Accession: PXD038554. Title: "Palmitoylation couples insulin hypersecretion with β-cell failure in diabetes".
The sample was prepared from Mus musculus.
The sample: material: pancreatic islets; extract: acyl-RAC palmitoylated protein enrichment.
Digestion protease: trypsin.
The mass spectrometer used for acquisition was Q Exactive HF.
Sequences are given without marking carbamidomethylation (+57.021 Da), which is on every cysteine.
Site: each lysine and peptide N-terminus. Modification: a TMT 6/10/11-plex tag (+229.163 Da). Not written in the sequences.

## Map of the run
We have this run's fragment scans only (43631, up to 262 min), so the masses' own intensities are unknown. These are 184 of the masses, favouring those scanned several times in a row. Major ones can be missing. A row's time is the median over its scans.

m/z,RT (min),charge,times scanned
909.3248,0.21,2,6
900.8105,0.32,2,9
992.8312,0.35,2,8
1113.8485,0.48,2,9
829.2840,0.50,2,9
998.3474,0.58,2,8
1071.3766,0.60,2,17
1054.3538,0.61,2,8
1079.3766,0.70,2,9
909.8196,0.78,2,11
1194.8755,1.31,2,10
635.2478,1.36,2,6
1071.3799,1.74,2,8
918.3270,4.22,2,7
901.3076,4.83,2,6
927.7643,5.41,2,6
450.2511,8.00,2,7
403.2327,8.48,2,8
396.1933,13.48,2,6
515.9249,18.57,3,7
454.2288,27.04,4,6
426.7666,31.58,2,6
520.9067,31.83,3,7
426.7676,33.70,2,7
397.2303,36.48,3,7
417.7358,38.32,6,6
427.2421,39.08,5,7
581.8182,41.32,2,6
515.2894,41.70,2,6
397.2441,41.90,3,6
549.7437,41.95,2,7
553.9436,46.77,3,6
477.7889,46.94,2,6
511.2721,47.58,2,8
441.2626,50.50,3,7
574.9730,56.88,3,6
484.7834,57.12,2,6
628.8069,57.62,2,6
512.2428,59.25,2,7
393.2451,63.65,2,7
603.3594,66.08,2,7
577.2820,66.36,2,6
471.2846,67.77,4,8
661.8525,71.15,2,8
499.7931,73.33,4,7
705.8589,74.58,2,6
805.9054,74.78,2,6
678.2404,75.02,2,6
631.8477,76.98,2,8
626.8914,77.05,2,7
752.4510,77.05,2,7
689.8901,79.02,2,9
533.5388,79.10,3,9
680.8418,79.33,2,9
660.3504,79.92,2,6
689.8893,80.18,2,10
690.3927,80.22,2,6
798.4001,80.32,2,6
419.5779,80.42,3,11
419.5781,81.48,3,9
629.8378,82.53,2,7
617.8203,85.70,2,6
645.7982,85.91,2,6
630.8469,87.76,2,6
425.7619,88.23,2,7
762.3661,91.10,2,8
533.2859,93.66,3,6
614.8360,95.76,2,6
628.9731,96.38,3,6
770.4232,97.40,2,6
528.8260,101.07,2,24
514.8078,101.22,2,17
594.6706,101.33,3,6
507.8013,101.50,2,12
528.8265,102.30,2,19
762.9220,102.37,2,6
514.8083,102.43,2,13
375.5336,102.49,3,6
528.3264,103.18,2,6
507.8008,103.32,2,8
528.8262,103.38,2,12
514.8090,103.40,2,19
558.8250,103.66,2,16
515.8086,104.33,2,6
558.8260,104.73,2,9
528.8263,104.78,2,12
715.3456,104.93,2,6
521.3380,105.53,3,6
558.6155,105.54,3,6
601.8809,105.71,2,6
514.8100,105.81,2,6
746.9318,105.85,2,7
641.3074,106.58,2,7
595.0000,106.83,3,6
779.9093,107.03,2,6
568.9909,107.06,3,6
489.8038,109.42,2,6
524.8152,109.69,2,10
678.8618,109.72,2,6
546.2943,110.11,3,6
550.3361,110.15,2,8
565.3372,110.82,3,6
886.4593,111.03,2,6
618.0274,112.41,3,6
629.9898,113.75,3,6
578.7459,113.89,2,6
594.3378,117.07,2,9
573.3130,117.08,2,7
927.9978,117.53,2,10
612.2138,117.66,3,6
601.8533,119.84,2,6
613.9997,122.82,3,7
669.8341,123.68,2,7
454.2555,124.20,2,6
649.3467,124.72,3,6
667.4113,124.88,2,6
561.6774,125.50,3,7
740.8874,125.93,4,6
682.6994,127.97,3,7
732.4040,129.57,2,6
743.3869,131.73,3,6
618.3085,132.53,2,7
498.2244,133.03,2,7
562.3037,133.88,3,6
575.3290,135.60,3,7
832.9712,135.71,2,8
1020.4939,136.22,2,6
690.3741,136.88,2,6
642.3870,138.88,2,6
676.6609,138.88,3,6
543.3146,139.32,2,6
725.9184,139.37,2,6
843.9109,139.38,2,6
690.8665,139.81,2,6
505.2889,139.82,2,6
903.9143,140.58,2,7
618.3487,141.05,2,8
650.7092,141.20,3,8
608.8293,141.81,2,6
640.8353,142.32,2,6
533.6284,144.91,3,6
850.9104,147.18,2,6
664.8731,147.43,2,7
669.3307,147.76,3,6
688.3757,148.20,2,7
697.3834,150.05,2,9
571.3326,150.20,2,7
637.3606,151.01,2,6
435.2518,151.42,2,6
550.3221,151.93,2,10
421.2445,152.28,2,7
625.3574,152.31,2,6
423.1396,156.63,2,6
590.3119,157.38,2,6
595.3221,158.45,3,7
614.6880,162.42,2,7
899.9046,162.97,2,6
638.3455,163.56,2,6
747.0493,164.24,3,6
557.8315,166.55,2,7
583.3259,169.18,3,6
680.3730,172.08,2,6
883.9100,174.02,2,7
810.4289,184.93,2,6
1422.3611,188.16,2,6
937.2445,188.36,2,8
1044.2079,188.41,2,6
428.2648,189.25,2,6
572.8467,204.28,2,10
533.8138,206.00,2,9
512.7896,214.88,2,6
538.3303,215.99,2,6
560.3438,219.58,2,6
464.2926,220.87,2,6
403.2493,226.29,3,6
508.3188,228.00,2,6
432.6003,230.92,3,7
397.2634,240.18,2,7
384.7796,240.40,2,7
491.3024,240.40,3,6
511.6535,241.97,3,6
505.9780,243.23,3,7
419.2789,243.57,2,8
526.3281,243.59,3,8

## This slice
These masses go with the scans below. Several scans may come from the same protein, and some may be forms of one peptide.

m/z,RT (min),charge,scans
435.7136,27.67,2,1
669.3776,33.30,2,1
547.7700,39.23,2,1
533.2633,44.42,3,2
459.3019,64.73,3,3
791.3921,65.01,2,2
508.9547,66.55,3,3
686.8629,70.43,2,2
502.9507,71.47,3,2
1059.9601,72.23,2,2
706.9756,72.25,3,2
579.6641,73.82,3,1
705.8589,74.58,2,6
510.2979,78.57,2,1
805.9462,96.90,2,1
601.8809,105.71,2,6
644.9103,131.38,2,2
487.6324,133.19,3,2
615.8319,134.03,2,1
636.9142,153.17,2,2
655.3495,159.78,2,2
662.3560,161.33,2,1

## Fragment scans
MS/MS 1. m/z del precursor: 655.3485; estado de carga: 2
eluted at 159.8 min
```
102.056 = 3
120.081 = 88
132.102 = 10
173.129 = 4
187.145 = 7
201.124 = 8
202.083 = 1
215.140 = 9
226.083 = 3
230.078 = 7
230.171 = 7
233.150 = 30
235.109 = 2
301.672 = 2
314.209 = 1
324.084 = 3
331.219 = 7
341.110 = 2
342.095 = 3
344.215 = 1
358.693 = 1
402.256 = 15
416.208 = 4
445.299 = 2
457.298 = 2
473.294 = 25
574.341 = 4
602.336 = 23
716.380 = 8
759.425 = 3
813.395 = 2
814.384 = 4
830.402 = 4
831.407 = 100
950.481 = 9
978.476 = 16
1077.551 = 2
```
Peptide call: TAAENDFVTL
Conf.: 0.99
Peak labels: {"b6": 831.41, "imm. F": 120.08, "y2": 233.15, "b3": 473.29, "b4": 602.34, "b7": 978.48, "b2": 402.26, "y1": 132.10, "y2-H2O": 215.14, "a7": 950.48, "b5": 716.38, "internal VT": 201.12, "whole tag": 230.17, "b1": 331.22, "internal ND": 230.08, "b6-NH3": 814.38, "a4": 574.34, "internal VT-CO": 173.13, "imm. E": 102.06, "b6-H2O": 813.40, "b8": 1077.55, "a3": 445.30, "internal ND-CO": 202.08, "y3-H2O": 314.21}

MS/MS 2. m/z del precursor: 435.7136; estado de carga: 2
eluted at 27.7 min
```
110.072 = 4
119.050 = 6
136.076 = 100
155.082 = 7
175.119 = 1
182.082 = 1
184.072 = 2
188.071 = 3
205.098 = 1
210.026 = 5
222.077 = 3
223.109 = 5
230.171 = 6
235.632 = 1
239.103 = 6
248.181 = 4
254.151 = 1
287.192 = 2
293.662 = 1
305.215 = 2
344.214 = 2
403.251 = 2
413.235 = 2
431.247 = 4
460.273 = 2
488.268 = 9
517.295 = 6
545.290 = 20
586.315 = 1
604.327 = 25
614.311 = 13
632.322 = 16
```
Peptide call: GGSGGSYG
Conf.: 0.99
Peak labels: {"imm. Y": 136.08, "a6": 604.33, "b5": 545.29, "b6": 632.32, "b6-H2O": 614.31, "b4": 488.27, "y2": 239.10, "a5": 517.30, "whole tag": 230.17, "b3": 431.25, "a3": 403.25, "b2": 344.21, "b1": 287.19, "a4": 460.27, "b3-H2O": 413.24}

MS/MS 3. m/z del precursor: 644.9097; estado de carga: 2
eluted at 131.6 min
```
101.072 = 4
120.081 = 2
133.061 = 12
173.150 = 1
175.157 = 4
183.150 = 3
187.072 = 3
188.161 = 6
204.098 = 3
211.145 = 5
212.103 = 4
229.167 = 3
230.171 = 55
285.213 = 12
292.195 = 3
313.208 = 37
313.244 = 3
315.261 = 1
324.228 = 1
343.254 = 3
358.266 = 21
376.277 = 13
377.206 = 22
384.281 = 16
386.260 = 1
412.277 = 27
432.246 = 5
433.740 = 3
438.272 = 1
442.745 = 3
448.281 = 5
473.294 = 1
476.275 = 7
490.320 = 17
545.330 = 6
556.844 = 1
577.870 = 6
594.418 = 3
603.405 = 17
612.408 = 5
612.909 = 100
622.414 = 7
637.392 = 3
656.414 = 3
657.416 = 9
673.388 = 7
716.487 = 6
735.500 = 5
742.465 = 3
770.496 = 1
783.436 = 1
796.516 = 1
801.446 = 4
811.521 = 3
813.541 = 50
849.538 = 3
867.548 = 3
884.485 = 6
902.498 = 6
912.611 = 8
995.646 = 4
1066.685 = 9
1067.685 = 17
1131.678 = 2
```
Peptide call: M(ox)VPLLNK
Conf.: 0.99
From: Junction plakoglobin (Jup, Q02257)
Peak labels: {"precursor-CH4SO(2+)": 612.91, "whole tag": 230.17, "y5": 813.54, "b2-CH4SO": 412.28, "b1": 377.21, "y1-H2O": 358.27, "y3": 603.41, "y2": 490.32, "y1": 376.28, "y6": 912.61, "b4-CH4SO": 622.41, "b2": 476.28, "a3": 545.33, "y4": 716.49, "b5-CH4SO": 735.50, "a2": 448.28, "b6-CH4SO": 849.54, "y5-NH3": 796.52, "internal PLL": 324.23, "y2-NH3": 473.29, "internal PLLN": 438.27}

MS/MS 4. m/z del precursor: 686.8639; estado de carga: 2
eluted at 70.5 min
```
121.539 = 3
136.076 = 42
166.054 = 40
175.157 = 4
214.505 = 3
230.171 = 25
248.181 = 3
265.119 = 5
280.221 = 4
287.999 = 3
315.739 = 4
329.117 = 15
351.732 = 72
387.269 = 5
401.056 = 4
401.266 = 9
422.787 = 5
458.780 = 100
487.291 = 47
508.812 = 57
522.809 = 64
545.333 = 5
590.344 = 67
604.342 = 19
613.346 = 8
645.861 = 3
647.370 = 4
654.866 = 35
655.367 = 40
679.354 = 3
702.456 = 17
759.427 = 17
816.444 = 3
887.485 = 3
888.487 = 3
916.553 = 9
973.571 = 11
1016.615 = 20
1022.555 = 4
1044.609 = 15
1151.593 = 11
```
Peptide call: KDVDGAYM(ox)
Conf.: 0.99
Peak labels: {"b4(2+)": 458.78, "b6(2+)": 522.81, "b5(2+)": 487.29, "imm. Y": 136.08, "y1": 166.05, "precursor-CH4SO(2+) 13C": 655.37, "precursor-CH4SO(2+)": 654.87, "whole tag": 230.17, "a6": 1016.62, "b7(2+)": 604.34, "b2": 702.46, "b6": 1044.61, "y2": 329.12, "b5": 973.57, "b4": 916.55, "y2-CH4SO": 265.12}

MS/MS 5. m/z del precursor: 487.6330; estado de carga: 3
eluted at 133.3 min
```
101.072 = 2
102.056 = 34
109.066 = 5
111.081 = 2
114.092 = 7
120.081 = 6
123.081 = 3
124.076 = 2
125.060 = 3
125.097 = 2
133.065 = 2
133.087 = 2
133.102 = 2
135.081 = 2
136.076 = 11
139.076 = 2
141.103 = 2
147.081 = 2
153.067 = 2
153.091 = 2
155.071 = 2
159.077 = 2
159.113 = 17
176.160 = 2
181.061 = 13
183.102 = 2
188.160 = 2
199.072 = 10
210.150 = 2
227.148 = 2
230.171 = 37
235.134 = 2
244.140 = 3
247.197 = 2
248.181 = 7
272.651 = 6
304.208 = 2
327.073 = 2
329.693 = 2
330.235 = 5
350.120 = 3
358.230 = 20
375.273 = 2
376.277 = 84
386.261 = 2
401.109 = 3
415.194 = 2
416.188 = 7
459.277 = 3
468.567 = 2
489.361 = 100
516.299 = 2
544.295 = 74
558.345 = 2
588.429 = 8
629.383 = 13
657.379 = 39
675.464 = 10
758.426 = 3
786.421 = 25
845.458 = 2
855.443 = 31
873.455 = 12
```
Peptide call: QEGLESVLK
Conf.: 0.99
From: Junction plakoglobin (Jup, Q02257)
Peak labels: {"y2": 489.36, "y1": 376.28, "b3": 544.30, "b4": 657.38, "whole tag": 230.17, "imm. E": 102.06, "b6-H2O": 855.44, "b5": 786.42, "b1": 358.23, "a4": 629.38, "b6": 873.46, "y4": 675.46, "y3": 588.43, "a1": 330.24, "a2": 459.28, "a5": 758.43, "a6": 845.46, "a3": 516.30, "imm. Q": 101.07}

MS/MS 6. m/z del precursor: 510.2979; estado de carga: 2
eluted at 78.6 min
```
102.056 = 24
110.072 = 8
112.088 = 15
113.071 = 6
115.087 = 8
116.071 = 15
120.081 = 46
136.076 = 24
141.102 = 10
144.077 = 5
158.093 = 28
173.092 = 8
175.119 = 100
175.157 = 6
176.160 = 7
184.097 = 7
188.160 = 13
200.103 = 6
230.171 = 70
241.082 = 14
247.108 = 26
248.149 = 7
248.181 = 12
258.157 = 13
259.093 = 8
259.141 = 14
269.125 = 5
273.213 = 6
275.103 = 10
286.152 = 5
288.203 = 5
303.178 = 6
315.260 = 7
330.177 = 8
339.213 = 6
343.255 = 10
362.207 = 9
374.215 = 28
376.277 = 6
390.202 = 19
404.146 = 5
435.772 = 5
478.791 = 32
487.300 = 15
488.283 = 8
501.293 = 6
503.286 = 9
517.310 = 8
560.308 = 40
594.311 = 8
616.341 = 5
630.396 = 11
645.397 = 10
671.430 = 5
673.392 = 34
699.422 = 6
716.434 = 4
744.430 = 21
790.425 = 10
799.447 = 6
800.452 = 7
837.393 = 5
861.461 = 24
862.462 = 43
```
Peptide call: CLGLATR
Conf.: 0.99
Peak labels: {"y1": 175.12, "whole tag": 230.17, "b3": 560.31, "b4": 673.39, "y1-NH3": 158.09, "b5": 744.43, "b1": 390.20, "imm. R-NH3": 112.09, "y2-NH3": 259.14, "y2-H2O": 258.16, "y6": 630.40, "a4": 645.40, "b2": 503.29, "a1": 362.21, "y3-NH3": 330.18, "y5": 517.31, "precursor-H2O(2+)": 501.29, "a5": 716.43}

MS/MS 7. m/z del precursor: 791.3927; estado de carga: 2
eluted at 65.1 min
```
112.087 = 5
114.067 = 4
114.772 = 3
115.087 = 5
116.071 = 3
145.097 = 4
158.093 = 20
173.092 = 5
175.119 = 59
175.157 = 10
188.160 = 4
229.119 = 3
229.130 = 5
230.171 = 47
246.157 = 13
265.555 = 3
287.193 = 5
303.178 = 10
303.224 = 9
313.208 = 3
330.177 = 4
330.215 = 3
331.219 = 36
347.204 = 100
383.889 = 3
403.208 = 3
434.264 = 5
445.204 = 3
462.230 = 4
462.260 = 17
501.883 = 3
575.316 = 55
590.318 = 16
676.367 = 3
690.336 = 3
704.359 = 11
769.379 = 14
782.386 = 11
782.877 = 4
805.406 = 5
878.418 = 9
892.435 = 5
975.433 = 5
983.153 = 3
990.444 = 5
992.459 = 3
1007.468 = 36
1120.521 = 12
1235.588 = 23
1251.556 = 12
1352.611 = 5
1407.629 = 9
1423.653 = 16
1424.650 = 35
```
Peptide call: TMQNTSDLDTAR
Conf.: 0.99
From: Junction plakoglobin (Jup, Q02257)
Peak labels: {"y3": 347.20, "y1": 175.12, "y5": 575.32, "whole tag": 230.17, "b1": 331.22, "b7": 1007.47, "b9": 1235.59, "y1-NH3": 158.09, "b2": 462.26, "b3": 590.32, "y2": 246.16, "y10": 1120.52, "y11": 1251.56, "b4": 704.36, "precursor-H2O(2+)": 782.39, "a1": 303.22, "y8": 878.42, "a2": 434.26, "y2-NH3": 229.13, "b5": 805.41, "b6": 892.44, "y9-NH3": 975.43, "imm. R-NH3": 112.09, "internal TA": 173.09, "b7-NH3": 990.44, "precursor-NH3(2+)": 782.88, "internal TA-CO": 145.10, "y4": 462.23, "y3-NH3": 330.18, "y9": 992.46, "a4": 676.37, "y4-NH3": 445.20, "y6": 690.34, "internal DL": 229.12}

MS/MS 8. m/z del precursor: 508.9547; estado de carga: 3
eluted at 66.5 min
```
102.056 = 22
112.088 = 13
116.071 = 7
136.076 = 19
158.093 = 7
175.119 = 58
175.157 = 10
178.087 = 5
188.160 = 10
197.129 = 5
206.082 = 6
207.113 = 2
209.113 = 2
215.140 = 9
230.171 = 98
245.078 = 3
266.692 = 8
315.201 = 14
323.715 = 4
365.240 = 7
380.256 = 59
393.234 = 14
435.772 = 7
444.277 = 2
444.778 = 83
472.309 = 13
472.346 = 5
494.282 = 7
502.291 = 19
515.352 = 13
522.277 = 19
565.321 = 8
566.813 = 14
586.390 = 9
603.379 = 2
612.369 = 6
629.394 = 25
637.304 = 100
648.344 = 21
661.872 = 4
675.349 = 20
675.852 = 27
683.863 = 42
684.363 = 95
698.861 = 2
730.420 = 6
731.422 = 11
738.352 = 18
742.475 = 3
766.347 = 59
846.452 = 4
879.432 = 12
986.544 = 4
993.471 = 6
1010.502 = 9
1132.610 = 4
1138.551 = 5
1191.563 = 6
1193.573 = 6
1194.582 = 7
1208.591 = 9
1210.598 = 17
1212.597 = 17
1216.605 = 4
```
Peptide call: YEDEINKR
Conf.: 0.99
Peak labels: {"b3": 637.30, "whole tag": 230.17, "y5(2+)": 444.78, "b4": 766.35, "y4(2+)": 380.26, "y1": 175.12, "y3-NH3": 629.39, "imm. E": 102.06, "imm. Y": 136.08, "y6(2+)": 502.29, "b2": 522.28, "a4": 738.35, "y7(2+)": 566.81, "b1": 393.23, "y3-NH3(2+)": 315.20, "internal NK": 472.31, "y2-NH3": 515.35, "imm. R-NH3": 112.09, "b5": 879.43, "y2(2+)": 266.69, "y1-NH3": 158.09, "a1": 365.24, "a2": 494.28, "y5-H2O(2+)": 435.77, "b6": 993.47, "y6-NH3": 986.54, "y7": 1132.61, "y3(2+)": 323.72, "internal ED": 245.08, "y4-NH3": 742.48}

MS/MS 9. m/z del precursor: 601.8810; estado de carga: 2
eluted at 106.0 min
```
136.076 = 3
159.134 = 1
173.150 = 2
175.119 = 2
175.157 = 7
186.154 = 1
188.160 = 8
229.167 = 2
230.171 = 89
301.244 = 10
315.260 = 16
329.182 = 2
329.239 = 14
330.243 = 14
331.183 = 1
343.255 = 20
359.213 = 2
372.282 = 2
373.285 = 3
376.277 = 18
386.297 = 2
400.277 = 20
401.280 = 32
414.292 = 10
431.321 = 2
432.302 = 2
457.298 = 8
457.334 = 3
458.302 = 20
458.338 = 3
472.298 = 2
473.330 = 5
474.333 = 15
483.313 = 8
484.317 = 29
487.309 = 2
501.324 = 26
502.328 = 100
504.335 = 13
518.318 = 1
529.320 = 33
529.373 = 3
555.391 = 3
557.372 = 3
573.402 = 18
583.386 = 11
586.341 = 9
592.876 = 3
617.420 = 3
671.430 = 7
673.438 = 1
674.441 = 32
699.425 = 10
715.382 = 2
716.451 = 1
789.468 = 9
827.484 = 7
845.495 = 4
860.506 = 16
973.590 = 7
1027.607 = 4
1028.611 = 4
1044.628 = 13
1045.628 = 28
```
Peptide call: LADGLQK
Conf.: 0.99
From: Junction plakoglobin (Jup, Q02257)
Peak labels: {"whole tag": 230.17, "b3": 529.32, "y4": 674.44, "a3": 501.32, "b1": 343.26, "y1": 376.28, "y6": 860.51, "a1": 315.26, "y2": 504.34, "b2": 414.29, "b5": 699.43, "b4": 586.34, "y5": 789.47, "b6": 827.48, "a5": 671.43, "y3": 617.42, "precursor-H2O(2+)": 592.88, "a2": 386.30, "y2-NH3": 487.31}

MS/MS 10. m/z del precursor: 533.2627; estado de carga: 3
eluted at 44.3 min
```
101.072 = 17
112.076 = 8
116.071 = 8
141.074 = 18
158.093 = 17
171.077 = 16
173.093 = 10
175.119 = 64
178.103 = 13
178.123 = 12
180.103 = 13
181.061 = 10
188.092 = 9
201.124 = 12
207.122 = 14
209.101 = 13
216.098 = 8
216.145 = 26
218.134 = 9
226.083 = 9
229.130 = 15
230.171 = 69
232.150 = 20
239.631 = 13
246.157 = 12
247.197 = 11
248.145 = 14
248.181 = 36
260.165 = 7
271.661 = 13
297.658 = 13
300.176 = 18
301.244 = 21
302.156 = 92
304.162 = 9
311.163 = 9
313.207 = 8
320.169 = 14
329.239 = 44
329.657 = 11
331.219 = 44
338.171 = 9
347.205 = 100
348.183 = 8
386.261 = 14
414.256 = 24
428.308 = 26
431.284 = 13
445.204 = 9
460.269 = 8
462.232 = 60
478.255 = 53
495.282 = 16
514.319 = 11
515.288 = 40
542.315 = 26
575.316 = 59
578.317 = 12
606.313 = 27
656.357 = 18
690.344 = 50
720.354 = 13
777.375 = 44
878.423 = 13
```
Against scan 7, the neutral mass is about 16.00 Da heavier. Recurring here: scan 7's b1, y1, y2, y3, y4, y5, y6 and y8. Moved by the same mass: that scan's b2 to 478.26, b3 to 606.31, b4 to 720.35.
Peptide call: TM(ox)QNTSDLDTAR
Conf.: 0.99
From: Junction plakoglobin (Jup, Q02257)
Peak labels: {"y3": 347.21, "whole tag": 230.17, "y1": 175.12, "y4": 462.23, "y5": 575.32, "b2": 478.26, "y6": 690.34, "b1": 331.22, "y7": 777.38, "b3": 606.31, "b3-CH4SO": 542.32, "b2-CH4SO": 414.26, "b4-CH4SO": 656.36, "y1-NH3": 158.09, "imm. Q": 101.07, "y2-NH3": 229.13, "y8": 878.42, "b4": 720.35, "a3": 578.32, "y2": 246.16, "internal TA": 173.09, "y4-NH3": 445.20, "internal NT": 216.10}

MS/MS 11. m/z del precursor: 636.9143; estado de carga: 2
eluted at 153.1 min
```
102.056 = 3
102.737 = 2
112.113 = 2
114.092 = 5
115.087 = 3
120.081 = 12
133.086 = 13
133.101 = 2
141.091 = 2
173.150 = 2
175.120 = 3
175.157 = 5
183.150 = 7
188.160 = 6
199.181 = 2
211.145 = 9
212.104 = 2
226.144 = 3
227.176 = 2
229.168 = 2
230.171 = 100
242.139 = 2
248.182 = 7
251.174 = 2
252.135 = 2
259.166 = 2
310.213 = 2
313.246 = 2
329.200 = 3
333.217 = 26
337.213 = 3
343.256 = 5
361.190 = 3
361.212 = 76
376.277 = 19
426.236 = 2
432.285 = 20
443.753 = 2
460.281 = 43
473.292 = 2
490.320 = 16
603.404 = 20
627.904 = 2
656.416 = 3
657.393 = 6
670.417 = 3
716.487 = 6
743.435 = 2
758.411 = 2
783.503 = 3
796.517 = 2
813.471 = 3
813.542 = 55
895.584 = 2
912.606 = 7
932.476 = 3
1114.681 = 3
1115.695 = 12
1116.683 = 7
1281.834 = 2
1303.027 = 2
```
Against scan 3, the neutral mass is about 15.99 Da lighter. Shared peaks include scan 3's y1, y2, y3, y4, y5 and y6. Moved by the same mass: scan 3's b1 to 361.21, b2 to 460.28.
Peptide call: MVPLLNK
Conf.: 0.99
From: Junction plakoglobin (Jup, Q02257)
Peak labels: {"whole tag": 230.17, "b1": 361.21, "y5": 813.54, "b2": 460.28, "a1": 333.22, "a2": 432.29, "y3": 603.40, "y1": 376.28, "y2": 490.32, "internal PL": 211.15, "y6": 912.61, "internal PL-CO": 183.15, "y4": 716.49, "b4": 670.42, "b5": 783.50, "y6-NH3": 895.58, "internal LL": 227.18, "internal LL-CO": 199.18, "y5-NH3": 796.52, "precursor-H2O(2+)": 627.90, "y2-NH3": 473.29, "internal VPL": 310.21}

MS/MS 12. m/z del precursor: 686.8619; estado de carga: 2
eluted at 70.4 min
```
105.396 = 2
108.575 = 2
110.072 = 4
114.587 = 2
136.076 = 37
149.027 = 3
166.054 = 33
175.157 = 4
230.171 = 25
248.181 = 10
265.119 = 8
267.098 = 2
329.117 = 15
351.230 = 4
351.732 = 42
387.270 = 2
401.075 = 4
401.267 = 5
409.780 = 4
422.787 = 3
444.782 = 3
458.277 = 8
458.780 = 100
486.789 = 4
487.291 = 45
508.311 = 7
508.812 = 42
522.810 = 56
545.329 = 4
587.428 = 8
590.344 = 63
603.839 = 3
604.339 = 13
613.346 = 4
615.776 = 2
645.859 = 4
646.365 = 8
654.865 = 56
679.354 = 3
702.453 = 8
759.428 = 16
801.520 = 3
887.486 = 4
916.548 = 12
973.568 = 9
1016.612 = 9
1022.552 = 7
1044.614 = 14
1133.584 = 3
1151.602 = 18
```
The same precursor as scan 4 and at about the same time. Shared peaks include that scan's b4(2+), b5, b5(2+), b6, b6(2+), b7(2+), y1 and y2.
Peptide call: KDVDGAYM(ox)
Conf.: 0.99
Peak labels: {"b4(2+)": 458.78, "b6(2+)": 522.81, "precursor-CH4SO(2+)": 654.87, "b5(2+)": 487.29, "imm. Y": 136.08, "y1": 166.05, "whole tag": 230.17, "y2": 329.12, "b6": 1044.61, "b7(2+)": 604.34, "b4": 916.55, "b5": 973.57, "a6": 1016.61, "y2-CH4SO": 265.12, "b2": 702.45, "b1": 587.43, "b3": 801.52}

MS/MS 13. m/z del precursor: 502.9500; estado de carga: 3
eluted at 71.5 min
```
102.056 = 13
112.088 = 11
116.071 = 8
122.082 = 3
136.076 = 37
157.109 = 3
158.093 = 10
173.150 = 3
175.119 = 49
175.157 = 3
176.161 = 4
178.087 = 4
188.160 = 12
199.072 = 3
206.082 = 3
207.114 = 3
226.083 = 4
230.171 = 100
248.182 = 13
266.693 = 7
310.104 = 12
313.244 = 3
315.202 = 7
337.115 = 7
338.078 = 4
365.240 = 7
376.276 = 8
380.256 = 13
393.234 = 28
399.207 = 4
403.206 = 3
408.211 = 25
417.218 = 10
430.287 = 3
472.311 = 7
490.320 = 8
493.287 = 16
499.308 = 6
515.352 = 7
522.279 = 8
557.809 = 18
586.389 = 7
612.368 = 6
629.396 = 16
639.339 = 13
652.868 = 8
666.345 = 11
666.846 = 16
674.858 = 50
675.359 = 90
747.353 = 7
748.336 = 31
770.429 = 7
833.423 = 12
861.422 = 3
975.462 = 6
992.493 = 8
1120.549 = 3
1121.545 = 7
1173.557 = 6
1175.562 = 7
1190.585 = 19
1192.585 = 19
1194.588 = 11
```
Compared with scan 8, the neutral mass is about 18.01 Da lighter. Recurring here: scan 8's b1, b2, y1, y2(2+) and y4(2+). Shifted by that mass, divided by the ion's charge: that scan's b4 to 748.34, b5 to 861.42, b6 to 975.46, y6(2+) to 493.29, y7(2+) to 557.81.
Peptide call: YED(-h2o)EINKR
Conf.: 0.60
Next best: YEDE(-h2o)INKR 0.25
Same sequence; the site is what is uncertain.
Peak labels (first sequence): {"whole tag": 230.17, "y1": 175.12, "imm. Y": 136.08, "b4": 748.34, "b1": 393.23, "y7(2+)": 557.81, "y3-NH3": 629.40, "y6(2+)": 493.29, "y4(2+)": 380.26, "imm. E": 102.06, "a5": 833.42, "imm. R-NH3": 112.09, "y1-NH3": 158.09, "b2": 522.28, "y2-NH3": 515.35, "a1": 365.24, "y3-NH3(2+)": 315.20, "y2(2+)": 266.69, "b6": 975.46, "y1-H2O": 157.11, "b5": 861.42}

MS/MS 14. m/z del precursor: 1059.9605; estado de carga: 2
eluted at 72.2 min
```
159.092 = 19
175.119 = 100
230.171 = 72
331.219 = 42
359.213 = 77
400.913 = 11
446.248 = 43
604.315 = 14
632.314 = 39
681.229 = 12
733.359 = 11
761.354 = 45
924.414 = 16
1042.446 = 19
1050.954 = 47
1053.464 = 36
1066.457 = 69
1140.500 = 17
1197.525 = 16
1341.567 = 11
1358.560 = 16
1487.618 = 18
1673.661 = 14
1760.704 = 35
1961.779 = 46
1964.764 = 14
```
Peptide call: ESGEEYESGSGSNSWER
Conf.: 0.99
Peak labels: {"y1": 175.12, "b1": 359.21, "whole tag": 230.17, "y10": 1066.46, "precursor-H2O(2+)": 1050.95, "b5": 761.35, "b2": 446.25, "a1": 331.22, "b4": 632.31, "b7": 1053.46, "y16": 1760.70, "imm. W": 159.09, "y13": 1487.62, "b8": 1140.50, "b6": 924.41, "b9": 1197.53, "y12": 1358.56, "y15": 1673.66, "a4": 604.32, "b11": 1341.57, "a5": 733.36}

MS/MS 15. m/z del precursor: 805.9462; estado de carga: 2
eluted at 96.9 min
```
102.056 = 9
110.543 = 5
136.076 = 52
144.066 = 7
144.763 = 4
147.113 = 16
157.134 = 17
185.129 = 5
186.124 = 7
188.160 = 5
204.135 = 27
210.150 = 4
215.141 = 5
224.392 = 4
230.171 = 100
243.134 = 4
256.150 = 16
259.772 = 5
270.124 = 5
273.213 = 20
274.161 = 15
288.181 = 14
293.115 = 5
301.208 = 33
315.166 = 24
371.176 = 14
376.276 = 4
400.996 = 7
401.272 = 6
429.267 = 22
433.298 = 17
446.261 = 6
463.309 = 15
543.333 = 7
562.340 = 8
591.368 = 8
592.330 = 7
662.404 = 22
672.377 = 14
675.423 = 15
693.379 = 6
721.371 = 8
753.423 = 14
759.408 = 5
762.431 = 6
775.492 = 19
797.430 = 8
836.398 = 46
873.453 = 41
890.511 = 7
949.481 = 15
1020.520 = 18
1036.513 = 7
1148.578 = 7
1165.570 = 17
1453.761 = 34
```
Peptide call: AQYEDIAQKS
Conf.: 0.99
Peak labels: {"whole tag": 230.17, "imm. Y": 136.08, "b5": 836.40, "b1": 301.21, "y4": 662.40, "b2": 429.27, "a1": 273.21, "y5": 775.49, "b7": 1020.52, "y2": 463.31, "b6": 949.48, "b9(2+)": 753.42, "imm. E": 102.06, "y3": 591.37, "b4": 721.37, "precursor-NH3(2+)": 797.43, "y6": 890.51, "b8": 1148.58, "b3": 592.33, "a4": 693.38, "a2": 401.27}

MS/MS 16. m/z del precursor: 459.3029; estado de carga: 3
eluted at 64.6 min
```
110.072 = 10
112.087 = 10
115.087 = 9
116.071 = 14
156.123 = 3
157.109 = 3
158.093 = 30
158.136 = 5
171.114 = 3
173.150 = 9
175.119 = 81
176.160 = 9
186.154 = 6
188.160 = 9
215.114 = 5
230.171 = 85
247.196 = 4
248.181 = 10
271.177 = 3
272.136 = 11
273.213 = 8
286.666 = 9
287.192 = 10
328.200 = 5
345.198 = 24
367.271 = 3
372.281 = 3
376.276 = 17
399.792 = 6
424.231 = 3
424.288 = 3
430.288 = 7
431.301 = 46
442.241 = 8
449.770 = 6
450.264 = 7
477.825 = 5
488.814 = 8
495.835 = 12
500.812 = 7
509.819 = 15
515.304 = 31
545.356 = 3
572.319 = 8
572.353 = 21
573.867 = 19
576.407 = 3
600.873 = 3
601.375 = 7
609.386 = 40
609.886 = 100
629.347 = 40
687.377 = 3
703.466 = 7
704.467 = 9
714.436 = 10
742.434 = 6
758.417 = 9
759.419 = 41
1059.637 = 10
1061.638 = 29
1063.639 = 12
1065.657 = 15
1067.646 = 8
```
Peptide call: GLDGAKK
Conf.: 0.90
Peak labels: {"whole tag": 230.17, "y4(2+)": 431.30, "b3": 515.30, "y1": 376.28, "b1": 287.19, "y5(2+)": 488.81, "b6(2+)": 500.81, "y2(2+)": 367.27, "a2": 372.28, "y6(2+)": 545.36}

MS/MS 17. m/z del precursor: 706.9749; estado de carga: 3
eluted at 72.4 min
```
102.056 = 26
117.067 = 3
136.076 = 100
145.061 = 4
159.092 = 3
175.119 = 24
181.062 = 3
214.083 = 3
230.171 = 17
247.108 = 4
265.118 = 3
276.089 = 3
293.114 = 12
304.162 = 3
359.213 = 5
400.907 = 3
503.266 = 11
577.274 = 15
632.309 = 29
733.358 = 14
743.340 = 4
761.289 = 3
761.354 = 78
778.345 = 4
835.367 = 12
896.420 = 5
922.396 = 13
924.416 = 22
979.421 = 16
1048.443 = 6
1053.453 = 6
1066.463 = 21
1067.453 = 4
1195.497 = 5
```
The same neutral mass as scan 14, in a different charge state and at about the same time. Recurring here: that scan's b1, b4, b5, b6, b7, y1 and y10.
Peptide call: ESGEEYESGSGSNSWER
Conf.: 0.99
Peak labels: {"imm. Y": 136.08, "b5": 761.35, "b4": 632.31, "imm. E": 102.06, "y1": 175.12, "b6": 924.42, "y10": 1066.46, "whole tag": 230.17, "y9": 979.42, "y4": 577.27, "a5": 733.36, "y8": 922.40, "y7": 835.37, "internal EY": 293.11, "b3": 503.27, "y10-H2O": 1048.44, "b7": 1053.45, "a6": 896.42, "b1": 359.21, "y11": 1195.50, "y6": 778.35, "internal SG": 145.06, "b5-H2O": 743.34, "imm. W": 159.09, "y2": 304.16, "internal SG-CO": 117.07, "internal EY-CO": 265.12}

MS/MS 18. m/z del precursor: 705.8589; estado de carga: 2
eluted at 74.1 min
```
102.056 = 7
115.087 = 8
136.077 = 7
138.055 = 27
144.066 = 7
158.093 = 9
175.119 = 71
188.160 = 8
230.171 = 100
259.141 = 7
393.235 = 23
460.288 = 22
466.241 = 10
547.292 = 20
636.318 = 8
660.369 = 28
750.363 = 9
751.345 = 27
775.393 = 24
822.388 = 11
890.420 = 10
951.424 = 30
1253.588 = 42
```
Peptide call: YQDDAELATR
Conf.: 0.99
From: Junction plakoglobin (Jup, Q02257) (or a close relative)
Peak labels: {"whole tag": 230.17, "y1": 175.12, "b6": 951.42, "y6": 660.37, "b4": 751.35, "y7": 775.39, "b1": 393.24, "y4": 460.29, "b5": 822.39, "y8": 890.42, "y1-NH3": 158.09, "b3": 636.32, "y2-NH3": 259.14, "imm. E": 102.06, "imm. Y": 136.08}

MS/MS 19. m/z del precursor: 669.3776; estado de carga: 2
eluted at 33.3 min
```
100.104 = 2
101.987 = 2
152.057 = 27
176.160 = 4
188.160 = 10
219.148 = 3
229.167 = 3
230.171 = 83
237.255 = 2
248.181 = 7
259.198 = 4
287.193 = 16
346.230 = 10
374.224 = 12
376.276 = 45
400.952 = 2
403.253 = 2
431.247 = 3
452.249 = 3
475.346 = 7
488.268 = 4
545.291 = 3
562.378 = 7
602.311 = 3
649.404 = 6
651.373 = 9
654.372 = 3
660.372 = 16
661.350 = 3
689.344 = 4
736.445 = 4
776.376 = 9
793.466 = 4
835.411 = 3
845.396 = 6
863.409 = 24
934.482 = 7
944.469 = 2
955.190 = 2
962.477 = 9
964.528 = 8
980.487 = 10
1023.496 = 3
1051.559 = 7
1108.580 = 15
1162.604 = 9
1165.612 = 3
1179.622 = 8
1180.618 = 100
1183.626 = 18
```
Peptide call: GSGGGGSSSVK
Conf.: 0.99
Peak labels: {"whole tag": 230.17, "y1": 376.28, "b9": 863.41, "precursor-H2O(2+)": 660.37, "b1": 287.19, "b2": 374.22, "a2": 346.23, "b8": 776.38, "b10": 962.48, "y9": 964.53, "a10": 934.48, "y10": 1051.56, "y3": 562.38, "y2": 475.35, "b9-H2O": 845.40, "y4": 649.40, "a1": 259.20, "y5": 736.45, "b4": 488.27, "b7": 689.34, "y6": 793.47, "a7": 661.35, "a9": 835.41, "b3": 431.25, "b5": 545.29, "b6": 602.31, "b10-H2O": 944.47, "a3": 403.25}

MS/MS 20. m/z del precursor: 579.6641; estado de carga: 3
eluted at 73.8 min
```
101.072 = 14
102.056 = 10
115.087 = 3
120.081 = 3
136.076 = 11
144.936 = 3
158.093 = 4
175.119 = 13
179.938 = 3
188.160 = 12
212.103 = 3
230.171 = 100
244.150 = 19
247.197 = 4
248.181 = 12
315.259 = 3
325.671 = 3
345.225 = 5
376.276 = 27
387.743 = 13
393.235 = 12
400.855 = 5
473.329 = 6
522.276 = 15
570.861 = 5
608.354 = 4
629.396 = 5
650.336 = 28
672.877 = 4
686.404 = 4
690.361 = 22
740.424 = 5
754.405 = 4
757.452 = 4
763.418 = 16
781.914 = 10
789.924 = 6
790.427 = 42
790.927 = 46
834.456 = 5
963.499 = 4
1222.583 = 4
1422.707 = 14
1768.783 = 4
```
Peptide call: YEQLAEQNRK
Conf.: 0.99
Peak labels: {"whole tag": 230.17, "b3": 650.34, "y1": 376.28, "b4": 763.42, "b2": 522.28, "imm. Q": 101.07, "y4(2+)": 387.74, "b1": 393.24, "imm. Y": 136.08, "imm. E": 102.06, "b5": 834.46, "y3-NH3": 629.40, "y9(2+)": 672.88, "y4-NH3": 757.45, "y8(2+)": 608.35, "b6": 963.50}

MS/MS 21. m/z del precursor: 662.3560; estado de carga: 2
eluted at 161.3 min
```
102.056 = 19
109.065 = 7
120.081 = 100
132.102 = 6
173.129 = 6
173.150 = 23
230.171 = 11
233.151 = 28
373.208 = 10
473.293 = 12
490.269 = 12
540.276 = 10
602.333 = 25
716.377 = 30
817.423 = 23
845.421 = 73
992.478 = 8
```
Peptide call: TAAENEFVTL
Conf.: 0.99
Peak labels: {"imm. F": 120.08, "b6": 845.42, "b5": 716.38, "y2": 233.15, "b4": 602.33, "a6": 817.42, "imm. E": 102.06, "b3": 473.29, "whole tag": 230.17, "b7": 992.48, "y1": 132.10}

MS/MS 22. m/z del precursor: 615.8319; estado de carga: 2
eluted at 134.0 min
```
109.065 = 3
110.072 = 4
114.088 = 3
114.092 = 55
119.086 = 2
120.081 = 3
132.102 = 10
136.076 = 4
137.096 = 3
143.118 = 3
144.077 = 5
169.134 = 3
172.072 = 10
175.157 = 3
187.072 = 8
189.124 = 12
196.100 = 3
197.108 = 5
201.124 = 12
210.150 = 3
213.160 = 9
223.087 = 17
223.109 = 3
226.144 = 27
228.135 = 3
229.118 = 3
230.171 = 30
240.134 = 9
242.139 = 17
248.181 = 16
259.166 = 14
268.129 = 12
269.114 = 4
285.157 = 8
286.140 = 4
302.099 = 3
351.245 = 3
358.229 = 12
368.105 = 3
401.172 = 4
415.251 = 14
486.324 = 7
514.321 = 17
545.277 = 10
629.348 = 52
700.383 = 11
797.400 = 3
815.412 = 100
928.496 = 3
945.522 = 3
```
Peptide call: QGVDADINGL
Conf.: 0.99
Peak labels: {"b6": 815.41, "y1-H2O": 114.09, "b4": 629.35, "whole tag": 230.17, "b3": 514.32, "b2": 415.25, "internal DI-CO": 201.12, "y2": 189.12, "b1": 358.23, "b5": 700.38, "y1": 132.10, "internal NG": 172.07, "y3-H2O": 285.16, "internal DA": 187.07, "a3": 486.32, "internal NG-CO": 144.08, "y3-NH3": 286.14, "b6-H2O": 797.40, "b7": 928.50, "internal DAD": 302.10, "internal IN": 228.14, "internal DI": 229.12}

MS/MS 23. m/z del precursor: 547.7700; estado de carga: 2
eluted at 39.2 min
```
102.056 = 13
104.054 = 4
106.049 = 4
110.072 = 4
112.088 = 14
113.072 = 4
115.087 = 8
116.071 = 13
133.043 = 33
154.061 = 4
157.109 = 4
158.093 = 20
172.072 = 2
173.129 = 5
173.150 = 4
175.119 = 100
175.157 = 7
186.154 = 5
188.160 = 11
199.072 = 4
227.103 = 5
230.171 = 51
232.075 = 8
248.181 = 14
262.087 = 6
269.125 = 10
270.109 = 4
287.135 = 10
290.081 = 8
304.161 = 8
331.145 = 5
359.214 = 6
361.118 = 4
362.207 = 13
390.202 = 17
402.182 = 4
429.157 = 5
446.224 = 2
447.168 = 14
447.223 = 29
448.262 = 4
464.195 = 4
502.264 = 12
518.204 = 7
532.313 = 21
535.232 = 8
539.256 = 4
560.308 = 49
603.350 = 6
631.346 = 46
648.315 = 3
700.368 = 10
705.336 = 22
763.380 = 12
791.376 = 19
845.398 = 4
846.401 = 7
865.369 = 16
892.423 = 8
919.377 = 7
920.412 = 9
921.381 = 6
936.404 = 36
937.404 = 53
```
Peptide call: CGLACER
Conf.: 0.99
From: p53 apoptosis effector related to PMP-22 (Perp, Q9JK95)
Peak labels: {"y1": 175.12, "whole tag": 230.17, "b3": 560.31, "b4": 631.35, "imm. C(cam)": 133.04, "b2": 447.22, "y6": 705.34, "a3": 532.31, "y1-NH3": 158.09, "b5": 791.38, "b1": 390.20, "imm. R-NH3": 112.09, "y3-NH3": 447.17, "imm. E": 102.06, "a1": 362.21, "a5": 763.38, "y2-NH3": 287.14, "b6": 920.41, "internal CE": 290.08, "a6": 892.42, "y4": 535.23, "internal AC": 232.08, "y2": 304.16, "y4-NH3": 518.20, "internal CE-CO": 262.09, "a4": 603.35, "internal ACE": 361.12, "y3": 464.20, "internal GLAC": 402.18, "precursor-NH3(2+)": 539.26, "y1-H2O": 157.11, "y5": 648.32}

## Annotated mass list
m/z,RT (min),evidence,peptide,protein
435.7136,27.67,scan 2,GGSGGSYG,-
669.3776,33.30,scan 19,GSGGGGSSSVK,-
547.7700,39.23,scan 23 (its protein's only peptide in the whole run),CGLACER,Perp (rests on one peptide)
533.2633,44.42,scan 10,TM(ox)QNTSDLDTAR,Jup
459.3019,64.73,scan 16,GLDGAKK,-
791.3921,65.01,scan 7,TMQNTSDLDTAR,Jup
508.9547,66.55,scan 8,YEDEINKR,-
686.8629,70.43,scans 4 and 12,KDVDGAYM(ox),-
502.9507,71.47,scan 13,YED(-h2o)EINKR (site uncertain),-
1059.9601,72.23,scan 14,ESGEEYESGSGSNSWER,-
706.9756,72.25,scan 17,ESGEEYESGSGSNSWER,-
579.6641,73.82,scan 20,YEQLAEQNRK,-
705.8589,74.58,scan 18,YQDDAELATR,Jup (or a close relative)
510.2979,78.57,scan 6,CLGLATR,-
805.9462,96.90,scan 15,AQYEDIAQKS,-
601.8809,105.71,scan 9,LADGLQK,Jup
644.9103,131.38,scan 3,M(ox)VPLLNK,Jup
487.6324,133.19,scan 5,QEGLESVLK,Jup
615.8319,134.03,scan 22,QGVDADINGL,-
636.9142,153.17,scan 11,MVPLLNK,Jup
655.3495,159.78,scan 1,TAAENDFVTL,-
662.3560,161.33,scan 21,TAAENEFVTL,-

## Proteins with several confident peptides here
- Scans 3, 5, 7, 9, 10, 11 and 18: 5 peptides of Junction plakoglobin (Jup, Q02257). These scans cover residues 133-142, 192-203, 266-279 and 386-394 of its 745 residues. 1 of the peptides could also come from a close relative.